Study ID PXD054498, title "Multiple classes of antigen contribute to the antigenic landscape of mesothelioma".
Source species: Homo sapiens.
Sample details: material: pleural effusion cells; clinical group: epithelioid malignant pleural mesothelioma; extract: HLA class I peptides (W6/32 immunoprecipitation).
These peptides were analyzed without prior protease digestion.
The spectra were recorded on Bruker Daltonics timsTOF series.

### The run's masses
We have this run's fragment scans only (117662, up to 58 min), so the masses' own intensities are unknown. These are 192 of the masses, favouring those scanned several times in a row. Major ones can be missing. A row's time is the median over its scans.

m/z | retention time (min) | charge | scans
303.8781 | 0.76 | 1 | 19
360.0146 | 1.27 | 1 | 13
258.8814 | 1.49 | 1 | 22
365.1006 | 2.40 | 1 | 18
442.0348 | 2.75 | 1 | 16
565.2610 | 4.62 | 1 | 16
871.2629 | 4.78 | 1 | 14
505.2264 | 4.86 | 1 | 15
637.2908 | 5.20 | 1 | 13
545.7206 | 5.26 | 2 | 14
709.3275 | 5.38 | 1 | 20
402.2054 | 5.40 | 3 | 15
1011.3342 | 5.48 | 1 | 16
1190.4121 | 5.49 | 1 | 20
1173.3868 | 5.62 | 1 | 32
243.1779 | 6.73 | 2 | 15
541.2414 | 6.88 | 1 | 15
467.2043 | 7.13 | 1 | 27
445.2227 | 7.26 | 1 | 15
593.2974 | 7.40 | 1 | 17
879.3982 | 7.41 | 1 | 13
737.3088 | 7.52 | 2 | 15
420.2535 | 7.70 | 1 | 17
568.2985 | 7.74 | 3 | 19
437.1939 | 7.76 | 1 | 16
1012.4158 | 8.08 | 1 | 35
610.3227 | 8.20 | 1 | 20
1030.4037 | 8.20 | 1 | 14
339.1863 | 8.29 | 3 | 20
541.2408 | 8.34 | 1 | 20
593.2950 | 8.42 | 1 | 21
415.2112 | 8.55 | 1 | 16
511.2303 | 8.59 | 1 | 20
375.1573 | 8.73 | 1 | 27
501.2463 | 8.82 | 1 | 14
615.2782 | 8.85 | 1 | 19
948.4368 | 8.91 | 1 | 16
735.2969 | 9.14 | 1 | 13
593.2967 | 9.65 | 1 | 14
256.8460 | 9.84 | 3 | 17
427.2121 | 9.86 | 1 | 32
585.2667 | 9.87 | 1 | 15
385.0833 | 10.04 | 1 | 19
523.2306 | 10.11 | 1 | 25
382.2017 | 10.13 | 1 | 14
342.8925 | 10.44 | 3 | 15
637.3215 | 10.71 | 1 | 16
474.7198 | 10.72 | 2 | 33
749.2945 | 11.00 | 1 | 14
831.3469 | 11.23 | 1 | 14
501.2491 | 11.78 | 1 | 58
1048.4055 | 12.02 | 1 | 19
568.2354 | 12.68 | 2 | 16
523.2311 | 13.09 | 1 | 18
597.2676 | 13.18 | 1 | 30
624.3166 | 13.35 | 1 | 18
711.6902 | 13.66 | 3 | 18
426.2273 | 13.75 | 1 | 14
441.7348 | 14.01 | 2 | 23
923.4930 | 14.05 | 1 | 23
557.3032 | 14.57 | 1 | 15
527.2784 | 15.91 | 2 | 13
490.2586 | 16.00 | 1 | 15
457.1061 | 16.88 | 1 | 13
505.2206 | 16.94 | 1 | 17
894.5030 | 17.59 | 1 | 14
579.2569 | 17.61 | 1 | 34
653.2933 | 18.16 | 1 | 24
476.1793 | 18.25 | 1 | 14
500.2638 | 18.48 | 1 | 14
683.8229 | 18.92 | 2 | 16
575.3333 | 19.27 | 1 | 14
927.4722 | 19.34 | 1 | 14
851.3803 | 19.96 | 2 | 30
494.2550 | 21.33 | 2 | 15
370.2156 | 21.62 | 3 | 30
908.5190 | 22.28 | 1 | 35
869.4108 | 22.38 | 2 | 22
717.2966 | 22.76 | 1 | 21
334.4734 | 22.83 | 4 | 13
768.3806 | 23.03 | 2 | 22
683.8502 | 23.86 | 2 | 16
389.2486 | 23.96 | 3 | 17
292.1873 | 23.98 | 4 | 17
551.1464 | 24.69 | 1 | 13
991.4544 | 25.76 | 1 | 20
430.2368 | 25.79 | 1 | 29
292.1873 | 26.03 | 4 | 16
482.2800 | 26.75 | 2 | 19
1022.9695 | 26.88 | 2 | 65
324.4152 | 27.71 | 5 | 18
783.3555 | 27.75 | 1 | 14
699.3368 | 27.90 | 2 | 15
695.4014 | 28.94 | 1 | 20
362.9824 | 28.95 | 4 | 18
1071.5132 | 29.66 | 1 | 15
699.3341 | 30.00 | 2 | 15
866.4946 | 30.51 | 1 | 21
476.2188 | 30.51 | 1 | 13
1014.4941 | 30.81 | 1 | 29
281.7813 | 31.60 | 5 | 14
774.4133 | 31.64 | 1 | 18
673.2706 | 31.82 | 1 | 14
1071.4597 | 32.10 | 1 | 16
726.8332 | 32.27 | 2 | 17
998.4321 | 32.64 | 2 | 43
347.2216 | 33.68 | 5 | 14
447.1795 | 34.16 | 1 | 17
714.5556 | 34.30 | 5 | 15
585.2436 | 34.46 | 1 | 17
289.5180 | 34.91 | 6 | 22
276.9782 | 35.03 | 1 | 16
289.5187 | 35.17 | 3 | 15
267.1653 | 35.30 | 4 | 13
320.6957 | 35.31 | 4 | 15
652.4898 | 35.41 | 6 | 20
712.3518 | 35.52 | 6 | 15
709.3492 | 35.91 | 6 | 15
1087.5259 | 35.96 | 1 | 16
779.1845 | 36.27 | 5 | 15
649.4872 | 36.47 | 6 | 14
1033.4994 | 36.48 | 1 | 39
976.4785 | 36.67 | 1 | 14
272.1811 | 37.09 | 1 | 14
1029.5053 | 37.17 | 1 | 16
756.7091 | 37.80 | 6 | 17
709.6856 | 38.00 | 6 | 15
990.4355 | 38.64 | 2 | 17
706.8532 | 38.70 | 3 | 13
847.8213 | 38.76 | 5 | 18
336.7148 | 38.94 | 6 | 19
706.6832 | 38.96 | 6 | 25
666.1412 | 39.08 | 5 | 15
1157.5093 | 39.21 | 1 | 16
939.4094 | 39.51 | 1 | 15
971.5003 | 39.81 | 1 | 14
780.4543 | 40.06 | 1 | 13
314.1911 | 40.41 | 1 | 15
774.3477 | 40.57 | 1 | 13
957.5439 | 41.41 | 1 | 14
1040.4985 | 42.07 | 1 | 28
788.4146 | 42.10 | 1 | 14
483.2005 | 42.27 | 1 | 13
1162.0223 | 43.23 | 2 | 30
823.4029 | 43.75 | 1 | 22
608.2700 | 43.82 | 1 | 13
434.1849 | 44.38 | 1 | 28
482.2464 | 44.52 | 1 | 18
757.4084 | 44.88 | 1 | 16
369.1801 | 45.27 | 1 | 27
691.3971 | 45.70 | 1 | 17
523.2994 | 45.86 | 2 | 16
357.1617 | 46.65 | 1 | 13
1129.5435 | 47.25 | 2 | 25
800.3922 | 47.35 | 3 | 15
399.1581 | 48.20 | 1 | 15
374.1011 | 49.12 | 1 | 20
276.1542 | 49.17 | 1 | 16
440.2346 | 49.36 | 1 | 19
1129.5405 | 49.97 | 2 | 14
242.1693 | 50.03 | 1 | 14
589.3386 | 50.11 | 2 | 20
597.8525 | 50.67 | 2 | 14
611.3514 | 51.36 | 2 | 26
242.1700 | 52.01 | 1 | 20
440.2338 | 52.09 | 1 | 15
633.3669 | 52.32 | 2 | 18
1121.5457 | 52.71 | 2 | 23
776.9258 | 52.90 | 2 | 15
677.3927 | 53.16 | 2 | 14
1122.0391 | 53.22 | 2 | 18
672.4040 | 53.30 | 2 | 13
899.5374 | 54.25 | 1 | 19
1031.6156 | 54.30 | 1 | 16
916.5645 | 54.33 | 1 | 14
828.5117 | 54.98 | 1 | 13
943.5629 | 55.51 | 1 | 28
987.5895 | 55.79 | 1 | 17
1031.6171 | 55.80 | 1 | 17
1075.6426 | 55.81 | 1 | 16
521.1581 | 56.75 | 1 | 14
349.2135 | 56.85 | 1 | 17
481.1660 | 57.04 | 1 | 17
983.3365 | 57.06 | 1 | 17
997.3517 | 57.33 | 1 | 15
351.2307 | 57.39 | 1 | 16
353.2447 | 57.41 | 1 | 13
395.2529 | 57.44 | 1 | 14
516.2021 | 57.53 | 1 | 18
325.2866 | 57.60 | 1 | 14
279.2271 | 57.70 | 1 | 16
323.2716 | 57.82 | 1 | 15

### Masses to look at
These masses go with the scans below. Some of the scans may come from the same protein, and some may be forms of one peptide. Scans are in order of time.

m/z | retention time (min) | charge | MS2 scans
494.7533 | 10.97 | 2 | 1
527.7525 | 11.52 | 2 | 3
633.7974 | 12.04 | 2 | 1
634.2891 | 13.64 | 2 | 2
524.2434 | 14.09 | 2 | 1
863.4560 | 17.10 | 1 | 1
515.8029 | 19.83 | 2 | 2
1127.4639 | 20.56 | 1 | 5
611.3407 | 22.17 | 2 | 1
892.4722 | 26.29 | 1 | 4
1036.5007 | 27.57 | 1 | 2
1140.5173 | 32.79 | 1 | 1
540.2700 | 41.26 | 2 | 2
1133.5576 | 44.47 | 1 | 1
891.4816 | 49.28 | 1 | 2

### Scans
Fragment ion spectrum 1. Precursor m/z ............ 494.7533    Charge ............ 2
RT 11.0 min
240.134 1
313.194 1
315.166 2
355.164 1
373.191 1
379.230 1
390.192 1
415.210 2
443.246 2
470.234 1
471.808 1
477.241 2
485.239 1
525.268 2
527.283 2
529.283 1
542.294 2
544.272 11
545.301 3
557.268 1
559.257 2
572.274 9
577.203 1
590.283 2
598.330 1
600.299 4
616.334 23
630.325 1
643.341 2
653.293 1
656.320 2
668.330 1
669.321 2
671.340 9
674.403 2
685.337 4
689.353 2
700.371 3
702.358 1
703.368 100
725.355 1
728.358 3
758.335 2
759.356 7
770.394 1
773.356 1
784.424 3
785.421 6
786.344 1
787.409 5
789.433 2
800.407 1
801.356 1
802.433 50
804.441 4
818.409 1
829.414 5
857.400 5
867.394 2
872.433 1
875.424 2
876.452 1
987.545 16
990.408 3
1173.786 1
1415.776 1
Marked peaks:
355.164  b4-H2O
485.239  internal ARQE
527.283  y4-H2O
545.301  y4
598.330  y5-H2O
600.299  b6
616.334  y5
700.371  a7
703.368  y6
728.358  b7
784.424  y7-H2O
802.433  y7
829.414  a8
857.400  b8
Sequence: GEVSARQEL (confidence 90%)

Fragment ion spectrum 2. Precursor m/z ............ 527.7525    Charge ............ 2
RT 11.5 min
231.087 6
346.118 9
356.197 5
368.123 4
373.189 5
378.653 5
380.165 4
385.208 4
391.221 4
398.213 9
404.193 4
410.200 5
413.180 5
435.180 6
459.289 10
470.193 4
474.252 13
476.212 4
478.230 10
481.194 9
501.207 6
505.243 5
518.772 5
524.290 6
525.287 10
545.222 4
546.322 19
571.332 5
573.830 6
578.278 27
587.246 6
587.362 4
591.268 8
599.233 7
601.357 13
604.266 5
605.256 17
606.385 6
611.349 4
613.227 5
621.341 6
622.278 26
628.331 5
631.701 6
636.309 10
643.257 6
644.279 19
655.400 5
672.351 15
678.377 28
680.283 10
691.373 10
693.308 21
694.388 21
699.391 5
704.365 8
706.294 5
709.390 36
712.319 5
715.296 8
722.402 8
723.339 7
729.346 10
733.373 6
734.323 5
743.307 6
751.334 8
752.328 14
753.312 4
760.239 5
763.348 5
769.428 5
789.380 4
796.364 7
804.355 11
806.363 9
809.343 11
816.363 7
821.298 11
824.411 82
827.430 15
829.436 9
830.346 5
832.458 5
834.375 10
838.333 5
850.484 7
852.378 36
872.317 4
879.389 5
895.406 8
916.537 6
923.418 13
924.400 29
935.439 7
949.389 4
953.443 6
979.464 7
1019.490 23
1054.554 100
Marked peaks:
346.118  b3
404.193  y7-NH3++
459.289  y4
546.322  y5
691.373  y6-H2O
706.294  b6-H2O
709.390  y6
824.411  y7
834.375  b7-H2O
852.378  b7
895.406  a8
923.418  b8
935.439  y8-H2O
953.443  y8
Sequence: TEDYSKQAL (confidence 99%)
Source protein: Laminin subunit gamma-2 (LAMC2, Q13753)

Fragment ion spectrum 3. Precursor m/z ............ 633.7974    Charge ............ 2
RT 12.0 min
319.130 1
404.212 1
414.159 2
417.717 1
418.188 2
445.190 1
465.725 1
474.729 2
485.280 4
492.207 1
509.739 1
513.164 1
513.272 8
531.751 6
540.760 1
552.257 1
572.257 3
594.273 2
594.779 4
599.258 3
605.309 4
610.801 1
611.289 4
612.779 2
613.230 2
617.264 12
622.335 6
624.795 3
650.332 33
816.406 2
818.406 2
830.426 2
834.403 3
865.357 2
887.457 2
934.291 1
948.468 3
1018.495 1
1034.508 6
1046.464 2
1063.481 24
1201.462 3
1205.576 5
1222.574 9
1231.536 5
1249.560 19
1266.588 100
Marked peaks:
319.130  y2
417.717  b7++
465.725  b8-H2O++
474.729  b8++
485.280  a4
513.272  b4
531.751  b9++
599.258  y5-H2O
617.264  y5
622.335  a5
624.795  precursor-H2O++
650.332  b5
816.406  b7-H2O
834.403  b7
865.357  y7-H2O
948.468  b8
1266.588  precursor
Sequence: RLNEHPSNNW (confidence 99%)
Source protein: Laminin subunit gamma-2 (LAMC2, Q13753)

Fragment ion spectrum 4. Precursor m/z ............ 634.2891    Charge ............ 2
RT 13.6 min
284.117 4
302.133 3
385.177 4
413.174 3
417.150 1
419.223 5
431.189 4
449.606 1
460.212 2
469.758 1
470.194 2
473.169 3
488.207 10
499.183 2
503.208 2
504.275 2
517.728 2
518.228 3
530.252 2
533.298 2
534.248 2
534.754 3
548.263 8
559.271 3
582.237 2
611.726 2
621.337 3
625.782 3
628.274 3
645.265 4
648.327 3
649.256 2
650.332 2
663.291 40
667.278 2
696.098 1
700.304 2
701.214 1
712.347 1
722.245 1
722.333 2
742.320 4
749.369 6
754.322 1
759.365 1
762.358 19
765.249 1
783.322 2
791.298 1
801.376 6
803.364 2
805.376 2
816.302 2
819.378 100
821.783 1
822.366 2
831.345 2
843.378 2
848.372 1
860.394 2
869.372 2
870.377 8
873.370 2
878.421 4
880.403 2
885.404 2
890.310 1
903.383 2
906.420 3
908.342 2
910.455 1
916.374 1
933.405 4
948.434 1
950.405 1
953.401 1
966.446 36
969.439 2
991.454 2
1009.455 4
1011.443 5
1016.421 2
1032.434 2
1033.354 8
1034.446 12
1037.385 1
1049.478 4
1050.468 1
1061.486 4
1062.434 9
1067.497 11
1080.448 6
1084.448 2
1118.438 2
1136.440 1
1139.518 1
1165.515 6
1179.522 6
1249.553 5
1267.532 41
Marked peaks: -
Sequence: not identified

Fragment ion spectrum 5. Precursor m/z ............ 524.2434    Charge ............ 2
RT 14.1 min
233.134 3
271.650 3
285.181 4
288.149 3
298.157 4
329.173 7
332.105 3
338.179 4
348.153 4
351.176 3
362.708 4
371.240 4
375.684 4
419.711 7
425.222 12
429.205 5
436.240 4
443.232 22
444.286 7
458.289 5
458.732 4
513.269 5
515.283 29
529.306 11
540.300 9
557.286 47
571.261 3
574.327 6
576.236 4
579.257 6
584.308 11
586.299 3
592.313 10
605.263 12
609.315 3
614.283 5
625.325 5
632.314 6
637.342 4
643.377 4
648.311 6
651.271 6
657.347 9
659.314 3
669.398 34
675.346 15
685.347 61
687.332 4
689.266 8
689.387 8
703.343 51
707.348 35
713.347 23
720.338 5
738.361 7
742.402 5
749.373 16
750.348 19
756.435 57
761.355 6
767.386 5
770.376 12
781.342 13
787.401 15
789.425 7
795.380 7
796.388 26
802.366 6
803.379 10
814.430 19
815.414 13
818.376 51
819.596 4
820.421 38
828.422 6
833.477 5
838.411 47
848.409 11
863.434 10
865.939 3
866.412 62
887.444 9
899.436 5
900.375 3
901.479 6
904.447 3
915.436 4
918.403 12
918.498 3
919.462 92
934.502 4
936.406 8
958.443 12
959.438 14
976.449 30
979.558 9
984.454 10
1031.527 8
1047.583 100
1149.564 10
Marked peaks:
425.222  b5-H2O
443.232  b5
540.300  b6
605.263  y4
675.346  a7
685.347  b7-H2O
703.343  b7
761.355  y5
818.376  y6
838.411  a8
848.409  b8-H2O
866.412  b8
958.443  y8-H2O
959.438  y8-NH3
976.449  y8
Sequence: AGTGRPYYY (confidence 99%)
Source protein: Rho GTPase-activating protein 27 (ARHGAP27, Q6ZUM4)

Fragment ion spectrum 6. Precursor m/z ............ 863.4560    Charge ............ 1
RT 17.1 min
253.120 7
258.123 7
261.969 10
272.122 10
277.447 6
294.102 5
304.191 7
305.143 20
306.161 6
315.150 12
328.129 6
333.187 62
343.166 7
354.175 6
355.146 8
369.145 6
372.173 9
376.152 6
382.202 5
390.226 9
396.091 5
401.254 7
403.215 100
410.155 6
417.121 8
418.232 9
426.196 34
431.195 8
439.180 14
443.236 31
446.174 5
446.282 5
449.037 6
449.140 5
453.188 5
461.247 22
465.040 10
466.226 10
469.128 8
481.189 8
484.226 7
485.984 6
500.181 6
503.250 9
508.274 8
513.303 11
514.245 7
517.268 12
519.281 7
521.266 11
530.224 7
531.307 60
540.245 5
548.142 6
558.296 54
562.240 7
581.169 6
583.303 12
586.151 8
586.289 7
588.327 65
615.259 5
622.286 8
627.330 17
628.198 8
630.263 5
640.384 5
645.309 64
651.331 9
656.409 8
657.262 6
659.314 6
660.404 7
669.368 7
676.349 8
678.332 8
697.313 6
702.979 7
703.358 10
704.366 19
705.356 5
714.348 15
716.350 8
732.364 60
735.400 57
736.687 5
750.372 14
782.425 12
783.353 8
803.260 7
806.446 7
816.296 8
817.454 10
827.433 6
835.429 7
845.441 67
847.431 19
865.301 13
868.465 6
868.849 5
Marked peaks:
272.122  internal PSS
306.161  y3
315.150  b4-H2O
333.187  internal FGK
403.215  y4
443.236  b5-H2O
461.247  b5
513.303  y5-H2O
531.307  y5
558.296  b6
588.327  y6
627.330  b7-H2O
704.366  a8
714.348  b8-H2O
732.364  b8
735.400  y7
806.446  y8
845.441  precursor-H2O
Sequence: GAFGKPSSL (confidence 99%)
Source protein: Mitotic interactor and substrate of PLK1 (MISP, Q8IVT2)

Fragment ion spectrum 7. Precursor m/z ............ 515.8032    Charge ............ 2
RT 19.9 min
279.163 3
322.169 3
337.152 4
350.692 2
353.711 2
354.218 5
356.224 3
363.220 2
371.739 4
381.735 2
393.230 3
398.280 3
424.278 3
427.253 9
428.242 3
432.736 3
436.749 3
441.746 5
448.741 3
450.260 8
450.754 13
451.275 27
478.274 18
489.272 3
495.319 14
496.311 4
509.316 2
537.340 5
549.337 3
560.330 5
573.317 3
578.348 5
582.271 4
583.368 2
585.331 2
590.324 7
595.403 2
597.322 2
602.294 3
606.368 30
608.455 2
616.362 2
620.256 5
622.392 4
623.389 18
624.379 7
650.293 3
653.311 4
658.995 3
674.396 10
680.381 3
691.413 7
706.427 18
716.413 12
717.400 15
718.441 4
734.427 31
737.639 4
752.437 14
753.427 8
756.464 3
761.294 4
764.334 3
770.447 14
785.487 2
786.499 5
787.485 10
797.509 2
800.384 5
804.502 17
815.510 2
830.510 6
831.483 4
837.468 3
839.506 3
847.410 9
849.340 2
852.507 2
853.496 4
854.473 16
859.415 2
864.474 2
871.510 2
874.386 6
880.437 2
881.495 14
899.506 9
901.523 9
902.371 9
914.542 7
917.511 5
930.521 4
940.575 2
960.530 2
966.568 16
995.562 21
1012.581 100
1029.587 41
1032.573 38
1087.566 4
Marked peaks:
279.163  y2
322.169  b3-H2O
398.280  internal LRK
441.746  b7-NH3++
450.260  b7++
451.275  y7++
478.274  b4-H2O
560.330  internal RKQF
606.368  b5-H2O
623.389  internal PLRKQ
624.379  b5
674.396  y5-NH3
691.413  y5
734.427  b6-H2O
752.437  b6
787.485  y6-NH3
804.502  y6
871.510  a7
881.495  b7-H2O
899.506  b7
901.523  y7
Sequence: EPLRKQFL (confidence 90%)

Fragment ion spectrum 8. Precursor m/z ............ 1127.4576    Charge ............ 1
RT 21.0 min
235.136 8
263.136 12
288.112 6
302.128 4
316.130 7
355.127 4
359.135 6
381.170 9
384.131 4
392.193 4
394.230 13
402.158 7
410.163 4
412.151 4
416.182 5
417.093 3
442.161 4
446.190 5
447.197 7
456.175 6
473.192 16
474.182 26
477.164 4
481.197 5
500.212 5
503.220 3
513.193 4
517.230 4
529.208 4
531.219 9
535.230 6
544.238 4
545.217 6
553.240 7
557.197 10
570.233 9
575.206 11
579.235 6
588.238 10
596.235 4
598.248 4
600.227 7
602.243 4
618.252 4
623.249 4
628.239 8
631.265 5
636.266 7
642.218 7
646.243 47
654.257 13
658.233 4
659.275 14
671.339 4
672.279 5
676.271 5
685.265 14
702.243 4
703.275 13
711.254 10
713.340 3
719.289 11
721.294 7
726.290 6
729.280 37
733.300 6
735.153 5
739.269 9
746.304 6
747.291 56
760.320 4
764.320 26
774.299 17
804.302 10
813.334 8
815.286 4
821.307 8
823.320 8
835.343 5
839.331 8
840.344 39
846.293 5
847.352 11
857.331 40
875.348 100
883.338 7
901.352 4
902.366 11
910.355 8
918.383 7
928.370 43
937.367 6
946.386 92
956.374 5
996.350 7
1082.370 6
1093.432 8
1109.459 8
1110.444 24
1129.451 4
Marked peaks:
288.112  b3
359.135  internal DWG
381.170  y3
402.158  internal GDTQ
474.182  b4
503.220  a5
513.193  b5-H2O
531.219  b5
579.235  y5-H2O
618.252  a6
628.239  b6-H2O
636.266  y6-H2O
646.243  b6
654.257  y6
719.289  a7
729.280  b7-H2O
747.291  b7
823.320  y7-NH3
840.344  y7
847.352  a8
857.331  b8-H2O
875.348  b8
918.383  a9
928.370  b9-H2O
937.367  y8-H2O
946.386  b9
1109.459  precursor-H2O
1110.444  precursor-NH3
Sequence: ATDWGDTQAY (confidence 99%)
Source protein: Uridine diphosphate glucose pyrophosphatase NUDT22 (NUDT22, Q9BRQ3)

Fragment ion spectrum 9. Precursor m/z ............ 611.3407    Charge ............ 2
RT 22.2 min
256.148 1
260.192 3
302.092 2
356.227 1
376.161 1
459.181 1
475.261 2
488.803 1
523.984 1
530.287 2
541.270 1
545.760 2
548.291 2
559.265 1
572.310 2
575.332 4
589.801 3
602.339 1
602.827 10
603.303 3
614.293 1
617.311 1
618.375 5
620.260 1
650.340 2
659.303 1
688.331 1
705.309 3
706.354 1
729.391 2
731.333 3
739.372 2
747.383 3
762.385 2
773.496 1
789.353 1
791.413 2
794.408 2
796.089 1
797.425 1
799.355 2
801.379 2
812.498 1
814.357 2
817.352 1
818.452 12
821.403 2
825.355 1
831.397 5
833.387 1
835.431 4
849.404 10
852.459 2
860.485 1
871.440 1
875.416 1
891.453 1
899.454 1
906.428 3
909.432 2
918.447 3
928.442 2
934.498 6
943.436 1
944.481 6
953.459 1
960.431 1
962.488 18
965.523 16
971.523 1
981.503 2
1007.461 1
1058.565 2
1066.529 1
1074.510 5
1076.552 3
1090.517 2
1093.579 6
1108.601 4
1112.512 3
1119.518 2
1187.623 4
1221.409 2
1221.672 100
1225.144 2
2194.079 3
Marked peaks:
260.192  y2
475.261  b4
602.339  precursor-H2O++
602.827  precursor-NH3++
618.375  y6
731.333  b7-NH3
818.452  y8
821.403  a8
831.397  b8-H2O
849.404  b8
934.498  a9
944.481  b9-H2O
962.488  b9
965.523  y9
1076.552  y10-NH3
1093.579  y10
1221.672  precursor
Sequence: KQFAEGSTLKL (confidence 99%)
Source protein: Protein unc-45 homolog A (UNC45A, Q9H3U1)

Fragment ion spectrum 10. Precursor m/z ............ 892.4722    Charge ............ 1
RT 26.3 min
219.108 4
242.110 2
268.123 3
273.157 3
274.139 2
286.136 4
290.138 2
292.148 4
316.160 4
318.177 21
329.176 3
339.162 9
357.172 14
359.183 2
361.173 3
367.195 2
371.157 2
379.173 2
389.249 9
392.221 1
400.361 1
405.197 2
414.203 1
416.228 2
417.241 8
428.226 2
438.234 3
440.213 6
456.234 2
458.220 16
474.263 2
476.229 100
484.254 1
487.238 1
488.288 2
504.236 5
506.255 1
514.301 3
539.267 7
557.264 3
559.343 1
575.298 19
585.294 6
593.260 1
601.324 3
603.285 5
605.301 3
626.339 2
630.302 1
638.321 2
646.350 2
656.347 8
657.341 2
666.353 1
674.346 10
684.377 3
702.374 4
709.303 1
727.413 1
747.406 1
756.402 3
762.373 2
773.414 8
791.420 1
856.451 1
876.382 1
Marked peaks:
219.108  b2
268.123  internal PST-H2O
274.139  y3-H2O
286.136  internal PST
292.148  y3
318.177  b3
357.172  internal PSTA
361.173  y4-H2O
379.173  y4
389.249  a4
417.241  b4
458.220  y5-H2O
476.229  y5
514.301  b5
575.298  y6
601.324  b6
656.347  y7-H2O
657.341  y7-H2O iso1
674.346  y7
684.377  b7-H2O
702.374  b7
727.413  y8-H2O
773.414  b8
Sequence: FAVVPSTAT (confidence 99%)
Source protein: Calsyntenin-1 (CLSTN1, O94985)

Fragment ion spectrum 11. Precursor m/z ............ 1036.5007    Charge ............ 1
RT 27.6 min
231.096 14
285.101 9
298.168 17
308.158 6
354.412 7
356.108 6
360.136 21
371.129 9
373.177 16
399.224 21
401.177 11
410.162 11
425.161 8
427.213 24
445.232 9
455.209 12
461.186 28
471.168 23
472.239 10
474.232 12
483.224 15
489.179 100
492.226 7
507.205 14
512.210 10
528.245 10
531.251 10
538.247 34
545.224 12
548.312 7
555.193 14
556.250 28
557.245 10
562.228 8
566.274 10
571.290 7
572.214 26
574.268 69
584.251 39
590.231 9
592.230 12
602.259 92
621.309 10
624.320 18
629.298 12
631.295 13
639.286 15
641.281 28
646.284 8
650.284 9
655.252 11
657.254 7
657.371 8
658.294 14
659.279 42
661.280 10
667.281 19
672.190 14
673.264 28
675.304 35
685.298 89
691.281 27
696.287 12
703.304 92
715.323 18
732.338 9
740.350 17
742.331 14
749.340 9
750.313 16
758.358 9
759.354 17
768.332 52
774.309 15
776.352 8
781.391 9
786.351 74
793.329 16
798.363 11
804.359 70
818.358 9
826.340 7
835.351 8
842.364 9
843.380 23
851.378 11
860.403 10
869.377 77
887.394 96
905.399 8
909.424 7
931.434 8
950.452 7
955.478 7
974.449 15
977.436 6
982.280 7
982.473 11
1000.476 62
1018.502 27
Marked peaks:
231.096  b2
360.136  b3
461.186  a4
471.168  b4-H2O
489.179  b4
548.312  y5
574.268  a5
584.251  b5-H2O
602.259  b5
675.304  a6
685.298  b6-H2O
703.304  b6
776.352  a7
786.351  b7-H2O
804.359  b7
887.394  b8-H2O
905.399  b8
1018.502  precursor-H2O
Sequence: TEEELTTTL (confidence 99%)
Source protein: N-lysine methyltransferase SETD6 (SETD6, Q8TBK2)

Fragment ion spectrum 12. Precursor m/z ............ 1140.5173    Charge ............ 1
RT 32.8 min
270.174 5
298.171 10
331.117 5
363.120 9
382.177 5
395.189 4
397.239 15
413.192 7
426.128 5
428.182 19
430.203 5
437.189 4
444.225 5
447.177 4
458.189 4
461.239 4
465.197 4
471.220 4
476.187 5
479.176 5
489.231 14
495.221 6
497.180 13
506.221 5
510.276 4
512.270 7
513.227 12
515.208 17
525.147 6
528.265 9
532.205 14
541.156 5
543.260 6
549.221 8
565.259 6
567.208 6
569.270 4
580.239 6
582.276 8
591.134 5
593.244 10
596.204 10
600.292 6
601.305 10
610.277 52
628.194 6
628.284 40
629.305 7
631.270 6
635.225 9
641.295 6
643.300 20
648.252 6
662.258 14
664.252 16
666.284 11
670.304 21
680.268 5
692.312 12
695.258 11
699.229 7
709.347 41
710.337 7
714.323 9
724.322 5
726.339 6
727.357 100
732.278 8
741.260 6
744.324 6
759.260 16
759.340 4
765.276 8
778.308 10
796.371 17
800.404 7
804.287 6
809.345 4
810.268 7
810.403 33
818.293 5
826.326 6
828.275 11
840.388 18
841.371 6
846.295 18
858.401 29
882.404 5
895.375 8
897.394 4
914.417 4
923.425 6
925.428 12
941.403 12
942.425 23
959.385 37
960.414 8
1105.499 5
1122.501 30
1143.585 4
Marked peaks:
298.171  internal PSI
331.117  b3
397.239  internal PSIV
428.182  b4
495.221  y4-H2O
513.227  y4
515.208  b5
600.292  a6
610.277  b6-H2O
628.284  b6
709.347  b7-H2O
710.337  b7-NH3
727.357  b7
810.403  y7
840.388  b8-H2O
841.371  b8-NH3
858.401  b8
925.428  y8
942.425  b9-NH3
1122.501  precursor-H2O
Sequence: NTDPSIVMTY (confidence 99%)
Source protein: Anaphase-promoting complex subunit 1 (ANAPC1, Q9H1A4)

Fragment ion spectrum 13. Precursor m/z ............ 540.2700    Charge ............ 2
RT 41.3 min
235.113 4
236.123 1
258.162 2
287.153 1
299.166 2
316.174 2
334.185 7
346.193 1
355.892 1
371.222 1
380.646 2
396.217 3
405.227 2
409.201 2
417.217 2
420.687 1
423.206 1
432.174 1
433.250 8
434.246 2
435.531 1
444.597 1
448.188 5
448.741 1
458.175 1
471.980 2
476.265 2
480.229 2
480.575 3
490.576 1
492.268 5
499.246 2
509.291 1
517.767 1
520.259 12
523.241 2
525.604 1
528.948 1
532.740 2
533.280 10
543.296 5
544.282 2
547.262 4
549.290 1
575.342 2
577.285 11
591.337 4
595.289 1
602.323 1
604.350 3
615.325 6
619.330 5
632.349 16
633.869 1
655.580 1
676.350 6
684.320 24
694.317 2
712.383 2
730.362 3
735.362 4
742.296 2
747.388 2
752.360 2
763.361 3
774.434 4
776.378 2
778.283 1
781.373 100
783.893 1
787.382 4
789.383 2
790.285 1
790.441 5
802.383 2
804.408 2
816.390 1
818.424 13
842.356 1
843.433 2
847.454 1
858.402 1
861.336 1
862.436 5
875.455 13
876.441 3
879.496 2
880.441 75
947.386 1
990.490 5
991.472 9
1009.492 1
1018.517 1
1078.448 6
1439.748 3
Marked peaks:
235.113  internal PH
299.166  b3
334.185  internal VPH
396.217  b4
423.206  internal HVW
433.250  internal VPHV
434.246  internal VPHV iso1
448.188  y3
480.229  internal HVWG
520.259  internal PHVW
533.280  b5
547.262  y4
577.285  internal PHVWG
604.350  a6
615.325  b6-NH3
632.349  b6
684.320  y5
781.373  y6
790.441  a7
818.424  b7
847.454  a8
875.455  b8
880.441  y7
991.472  y8-NH3
Sequence: AQVPHVWGW (confidence 99%)
Source protein: Mitotic interactor and substrate of PLK1 (MISP, Q8IVT2)

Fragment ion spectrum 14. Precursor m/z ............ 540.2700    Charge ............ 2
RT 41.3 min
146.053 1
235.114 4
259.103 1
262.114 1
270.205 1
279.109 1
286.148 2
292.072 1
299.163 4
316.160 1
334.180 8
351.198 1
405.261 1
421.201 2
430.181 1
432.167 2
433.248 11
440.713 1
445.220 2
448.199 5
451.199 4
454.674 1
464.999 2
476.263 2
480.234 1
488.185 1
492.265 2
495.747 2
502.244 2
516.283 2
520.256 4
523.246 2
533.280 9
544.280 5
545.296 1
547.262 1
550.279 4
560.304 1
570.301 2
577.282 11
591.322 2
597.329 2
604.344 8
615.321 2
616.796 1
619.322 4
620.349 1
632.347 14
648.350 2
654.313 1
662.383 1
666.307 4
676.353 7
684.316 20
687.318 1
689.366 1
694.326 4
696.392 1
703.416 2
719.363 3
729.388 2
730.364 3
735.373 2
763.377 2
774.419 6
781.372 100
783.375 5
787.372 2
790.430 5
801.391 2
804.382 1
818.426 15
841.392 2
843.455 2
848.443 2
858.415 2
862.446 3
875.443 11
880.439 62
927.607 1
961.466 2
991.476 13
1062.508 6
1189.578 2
The same precursor as scan 13 and at about the same time. Shared peaks include scan 13's b6, b7, b8, y3, y4, y5, y6 and y7.
Marked peaks:
235.114  internal PH
262.114  y2
286.148  internal VW
334.180  internal VPH
430.181  y3-H2O
433.248  internal VPHV
448.199  y3
480.234  internal HVWG
520.256  internal PHVW
533.280  b5
547.262  y4
577.282  internal PHVWG
604.344  a6
615.321  b6-NH3
632.347  b6
684.316  y5
781.372  y6
790.430  a7
801.391  b7-NH3
818.426  b7
858.415  b8-NH3
875.443  b8
880.439  y7
991.476  y8-NH3
Sequence: AQVPHVWGW (confidence 99%)
Source protein: Mitotic interactor and substrate of PLK1 (MISP, Q8IVT2)

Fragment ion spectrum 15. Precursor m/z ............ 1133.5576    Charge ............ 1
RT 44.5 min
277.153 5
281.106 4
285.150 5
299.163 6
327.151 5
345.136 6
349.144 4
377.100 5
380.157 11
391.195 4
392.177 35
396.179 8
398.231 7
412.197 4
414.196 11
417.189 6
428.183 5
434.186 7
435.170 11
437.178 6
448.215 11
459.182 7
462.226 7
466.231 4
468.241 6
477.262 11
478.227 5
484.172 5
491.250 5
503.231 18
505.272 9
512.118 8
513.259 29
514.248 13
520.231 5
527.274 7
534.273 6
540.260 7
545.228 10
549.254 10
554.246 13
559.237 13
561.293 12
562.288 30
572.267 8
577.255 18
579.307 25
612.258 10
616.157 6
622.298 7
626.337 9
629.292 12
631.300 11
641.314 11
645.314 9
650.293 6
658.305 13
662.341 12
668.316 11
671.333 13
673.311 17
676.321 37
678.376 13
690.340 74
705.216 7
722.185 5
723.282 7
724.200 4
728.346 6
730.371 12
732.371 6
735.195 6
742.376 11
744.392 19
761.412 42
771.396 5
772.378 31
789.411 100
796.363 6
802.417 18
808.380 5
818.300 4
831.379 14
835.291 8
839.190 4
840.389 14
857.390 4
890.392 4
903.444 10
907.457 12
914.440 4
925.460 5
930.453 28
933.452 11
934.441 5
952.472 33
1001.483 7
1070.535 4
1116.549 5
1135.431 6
Marked peaks:
277.153  b2
285.150  internal GQV
345.136  y2
391.195  internal QVY
392.177  b3
398.231  internal IGQV
414.196  internal DIGQ
448.215  internal GQVY
477.262  a4
505.272  b4
562.288  b5
572.267  y4
612.258  y5-NH3
629.292  y5
662.341  a6
673.311  b6-NH3
690.340  b6
742.376  y6
761.412  a7
771.396  b7-H2O
772.378  b7-NH3
789.411  b7
840.389  y7-NH3
857.390  y7
934.441  b8-H2O
952.472  b8
1116.549  precursor-NH3
Sequence: YLDIGQVYY (confidence 90%)
Source protein: Tetratricopeptide repeat protein 22 (TTC22, Q5TAA0)

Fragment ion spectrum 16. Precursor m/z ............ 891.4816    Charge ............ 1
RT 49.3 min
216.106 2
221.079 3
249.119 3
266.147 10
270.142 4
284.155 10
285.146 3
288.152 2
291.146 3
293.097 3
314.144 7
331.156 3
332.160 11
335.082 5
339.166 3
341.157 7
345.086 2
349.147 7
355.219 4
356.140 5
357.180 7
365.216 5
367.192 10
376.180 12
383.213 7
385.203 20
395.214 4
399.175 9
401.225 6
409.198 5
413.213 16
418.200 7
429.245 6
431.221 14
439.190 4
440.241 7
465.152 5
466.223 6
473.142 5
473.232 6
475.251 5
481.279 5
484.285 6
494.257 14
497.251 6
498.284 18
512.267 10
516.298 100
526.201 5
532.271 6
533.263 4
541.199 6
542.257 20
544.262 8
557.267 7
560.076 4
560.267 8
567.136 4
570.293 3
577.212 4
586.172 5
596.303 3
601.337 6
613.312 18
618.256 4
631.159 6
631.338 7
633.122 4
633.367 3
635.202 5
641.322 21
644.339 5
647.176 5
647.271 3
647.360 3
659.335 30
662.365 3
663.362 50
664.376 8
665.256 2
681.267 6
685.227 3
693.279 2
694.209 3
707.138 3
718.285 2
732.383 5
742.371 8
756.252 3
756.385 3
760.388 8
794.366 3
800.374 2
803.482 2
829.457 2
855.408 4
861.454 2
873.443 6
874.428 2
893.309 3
Marked peaks:
266.147  internal PSV-H2O
270.142  internal SVT-H2O
284.155  internal PSV
288.152  internal SVT
314.144  internal FPS-H2O
332.160  internal FPS
376.180  b3
385.203  internal PSVT
401.225  y4-H2O
431.221  internal FPSV
473.232  b4
498.284  y5-H2O
516.298  y5
532.271  a5
542.257  b5-H2O
560.267  b5
631.338  a6
641.322  b6-H2O
659.335  b6
663.362  y6
664.376  y6 iso1
732.383  a7
742.371  b7-H2O
760.388  b7
873.443  precursor-H2O
874.428  precursor-NH3
Sequence: VEFPSVTL (confidence 90%); else DFLPSVTL (confidence 10%)
Source protein: Calsyntenin-1 (CLSTN1, O94985)

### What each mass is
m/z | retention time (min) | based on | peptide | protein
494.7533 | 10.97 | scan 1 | GEVSARQEL | -
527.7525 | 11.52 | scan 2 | TEDYSKQAL | LAMC2
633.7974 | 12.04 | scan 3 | RLNEHPSNNW | LAMC2
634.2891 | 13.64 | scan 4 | no label | -
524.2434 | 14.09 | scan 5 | AGTGRPYYY | ARHGAP27
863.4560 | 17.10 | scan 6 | GAFGKPSSL | MISP
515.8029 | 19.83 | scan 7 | EPLRKQFL | -
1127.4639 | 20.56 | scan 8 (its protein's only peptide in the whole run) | ATDWGDTQAY | NUDT22 (rests on one peptide)
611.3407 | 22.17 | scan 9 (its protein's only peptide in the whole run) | KQFAEGSTLKL | UNC45A (rests on one peptide)
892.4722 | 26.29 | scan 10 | FAVVPSTAT | CLSTN1
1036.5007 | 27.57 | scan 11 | TEEELTTTL | SETD6
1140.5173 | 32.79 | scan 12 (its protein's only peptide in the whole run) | NTDPSIVMTY | ANAPC1 (rests on one peptide)
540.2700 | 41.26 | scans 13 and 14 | AQVPHVWGW | MISP
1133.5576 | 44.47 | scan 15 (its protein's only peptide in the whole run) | YLDIGQVYY | TTC22 (rests on one peptide)
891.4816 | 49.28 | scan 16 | VEFPSVTL | CLSTN1

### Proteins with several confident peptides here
- Scans 2 and 3: 2 peptides of Laminin subunit gamma-2 (LAMC2, Q13753). These scans cover residues 318-327 and 782-790 of its 1193 residues.
- Scans 6, 13 and 14: 2 peptides of Mitotic interactor and substrate of PLK1 (MISP, Q8IVT2). These scans cover residues 442-450 and 520-528 of its 679 residues.
- Scans 10 and 16: 2 peptides of Calsyntenin-1 (CLSTN1, O94985). These scans cover residues 465-472 and 853-861 of its 981 residues.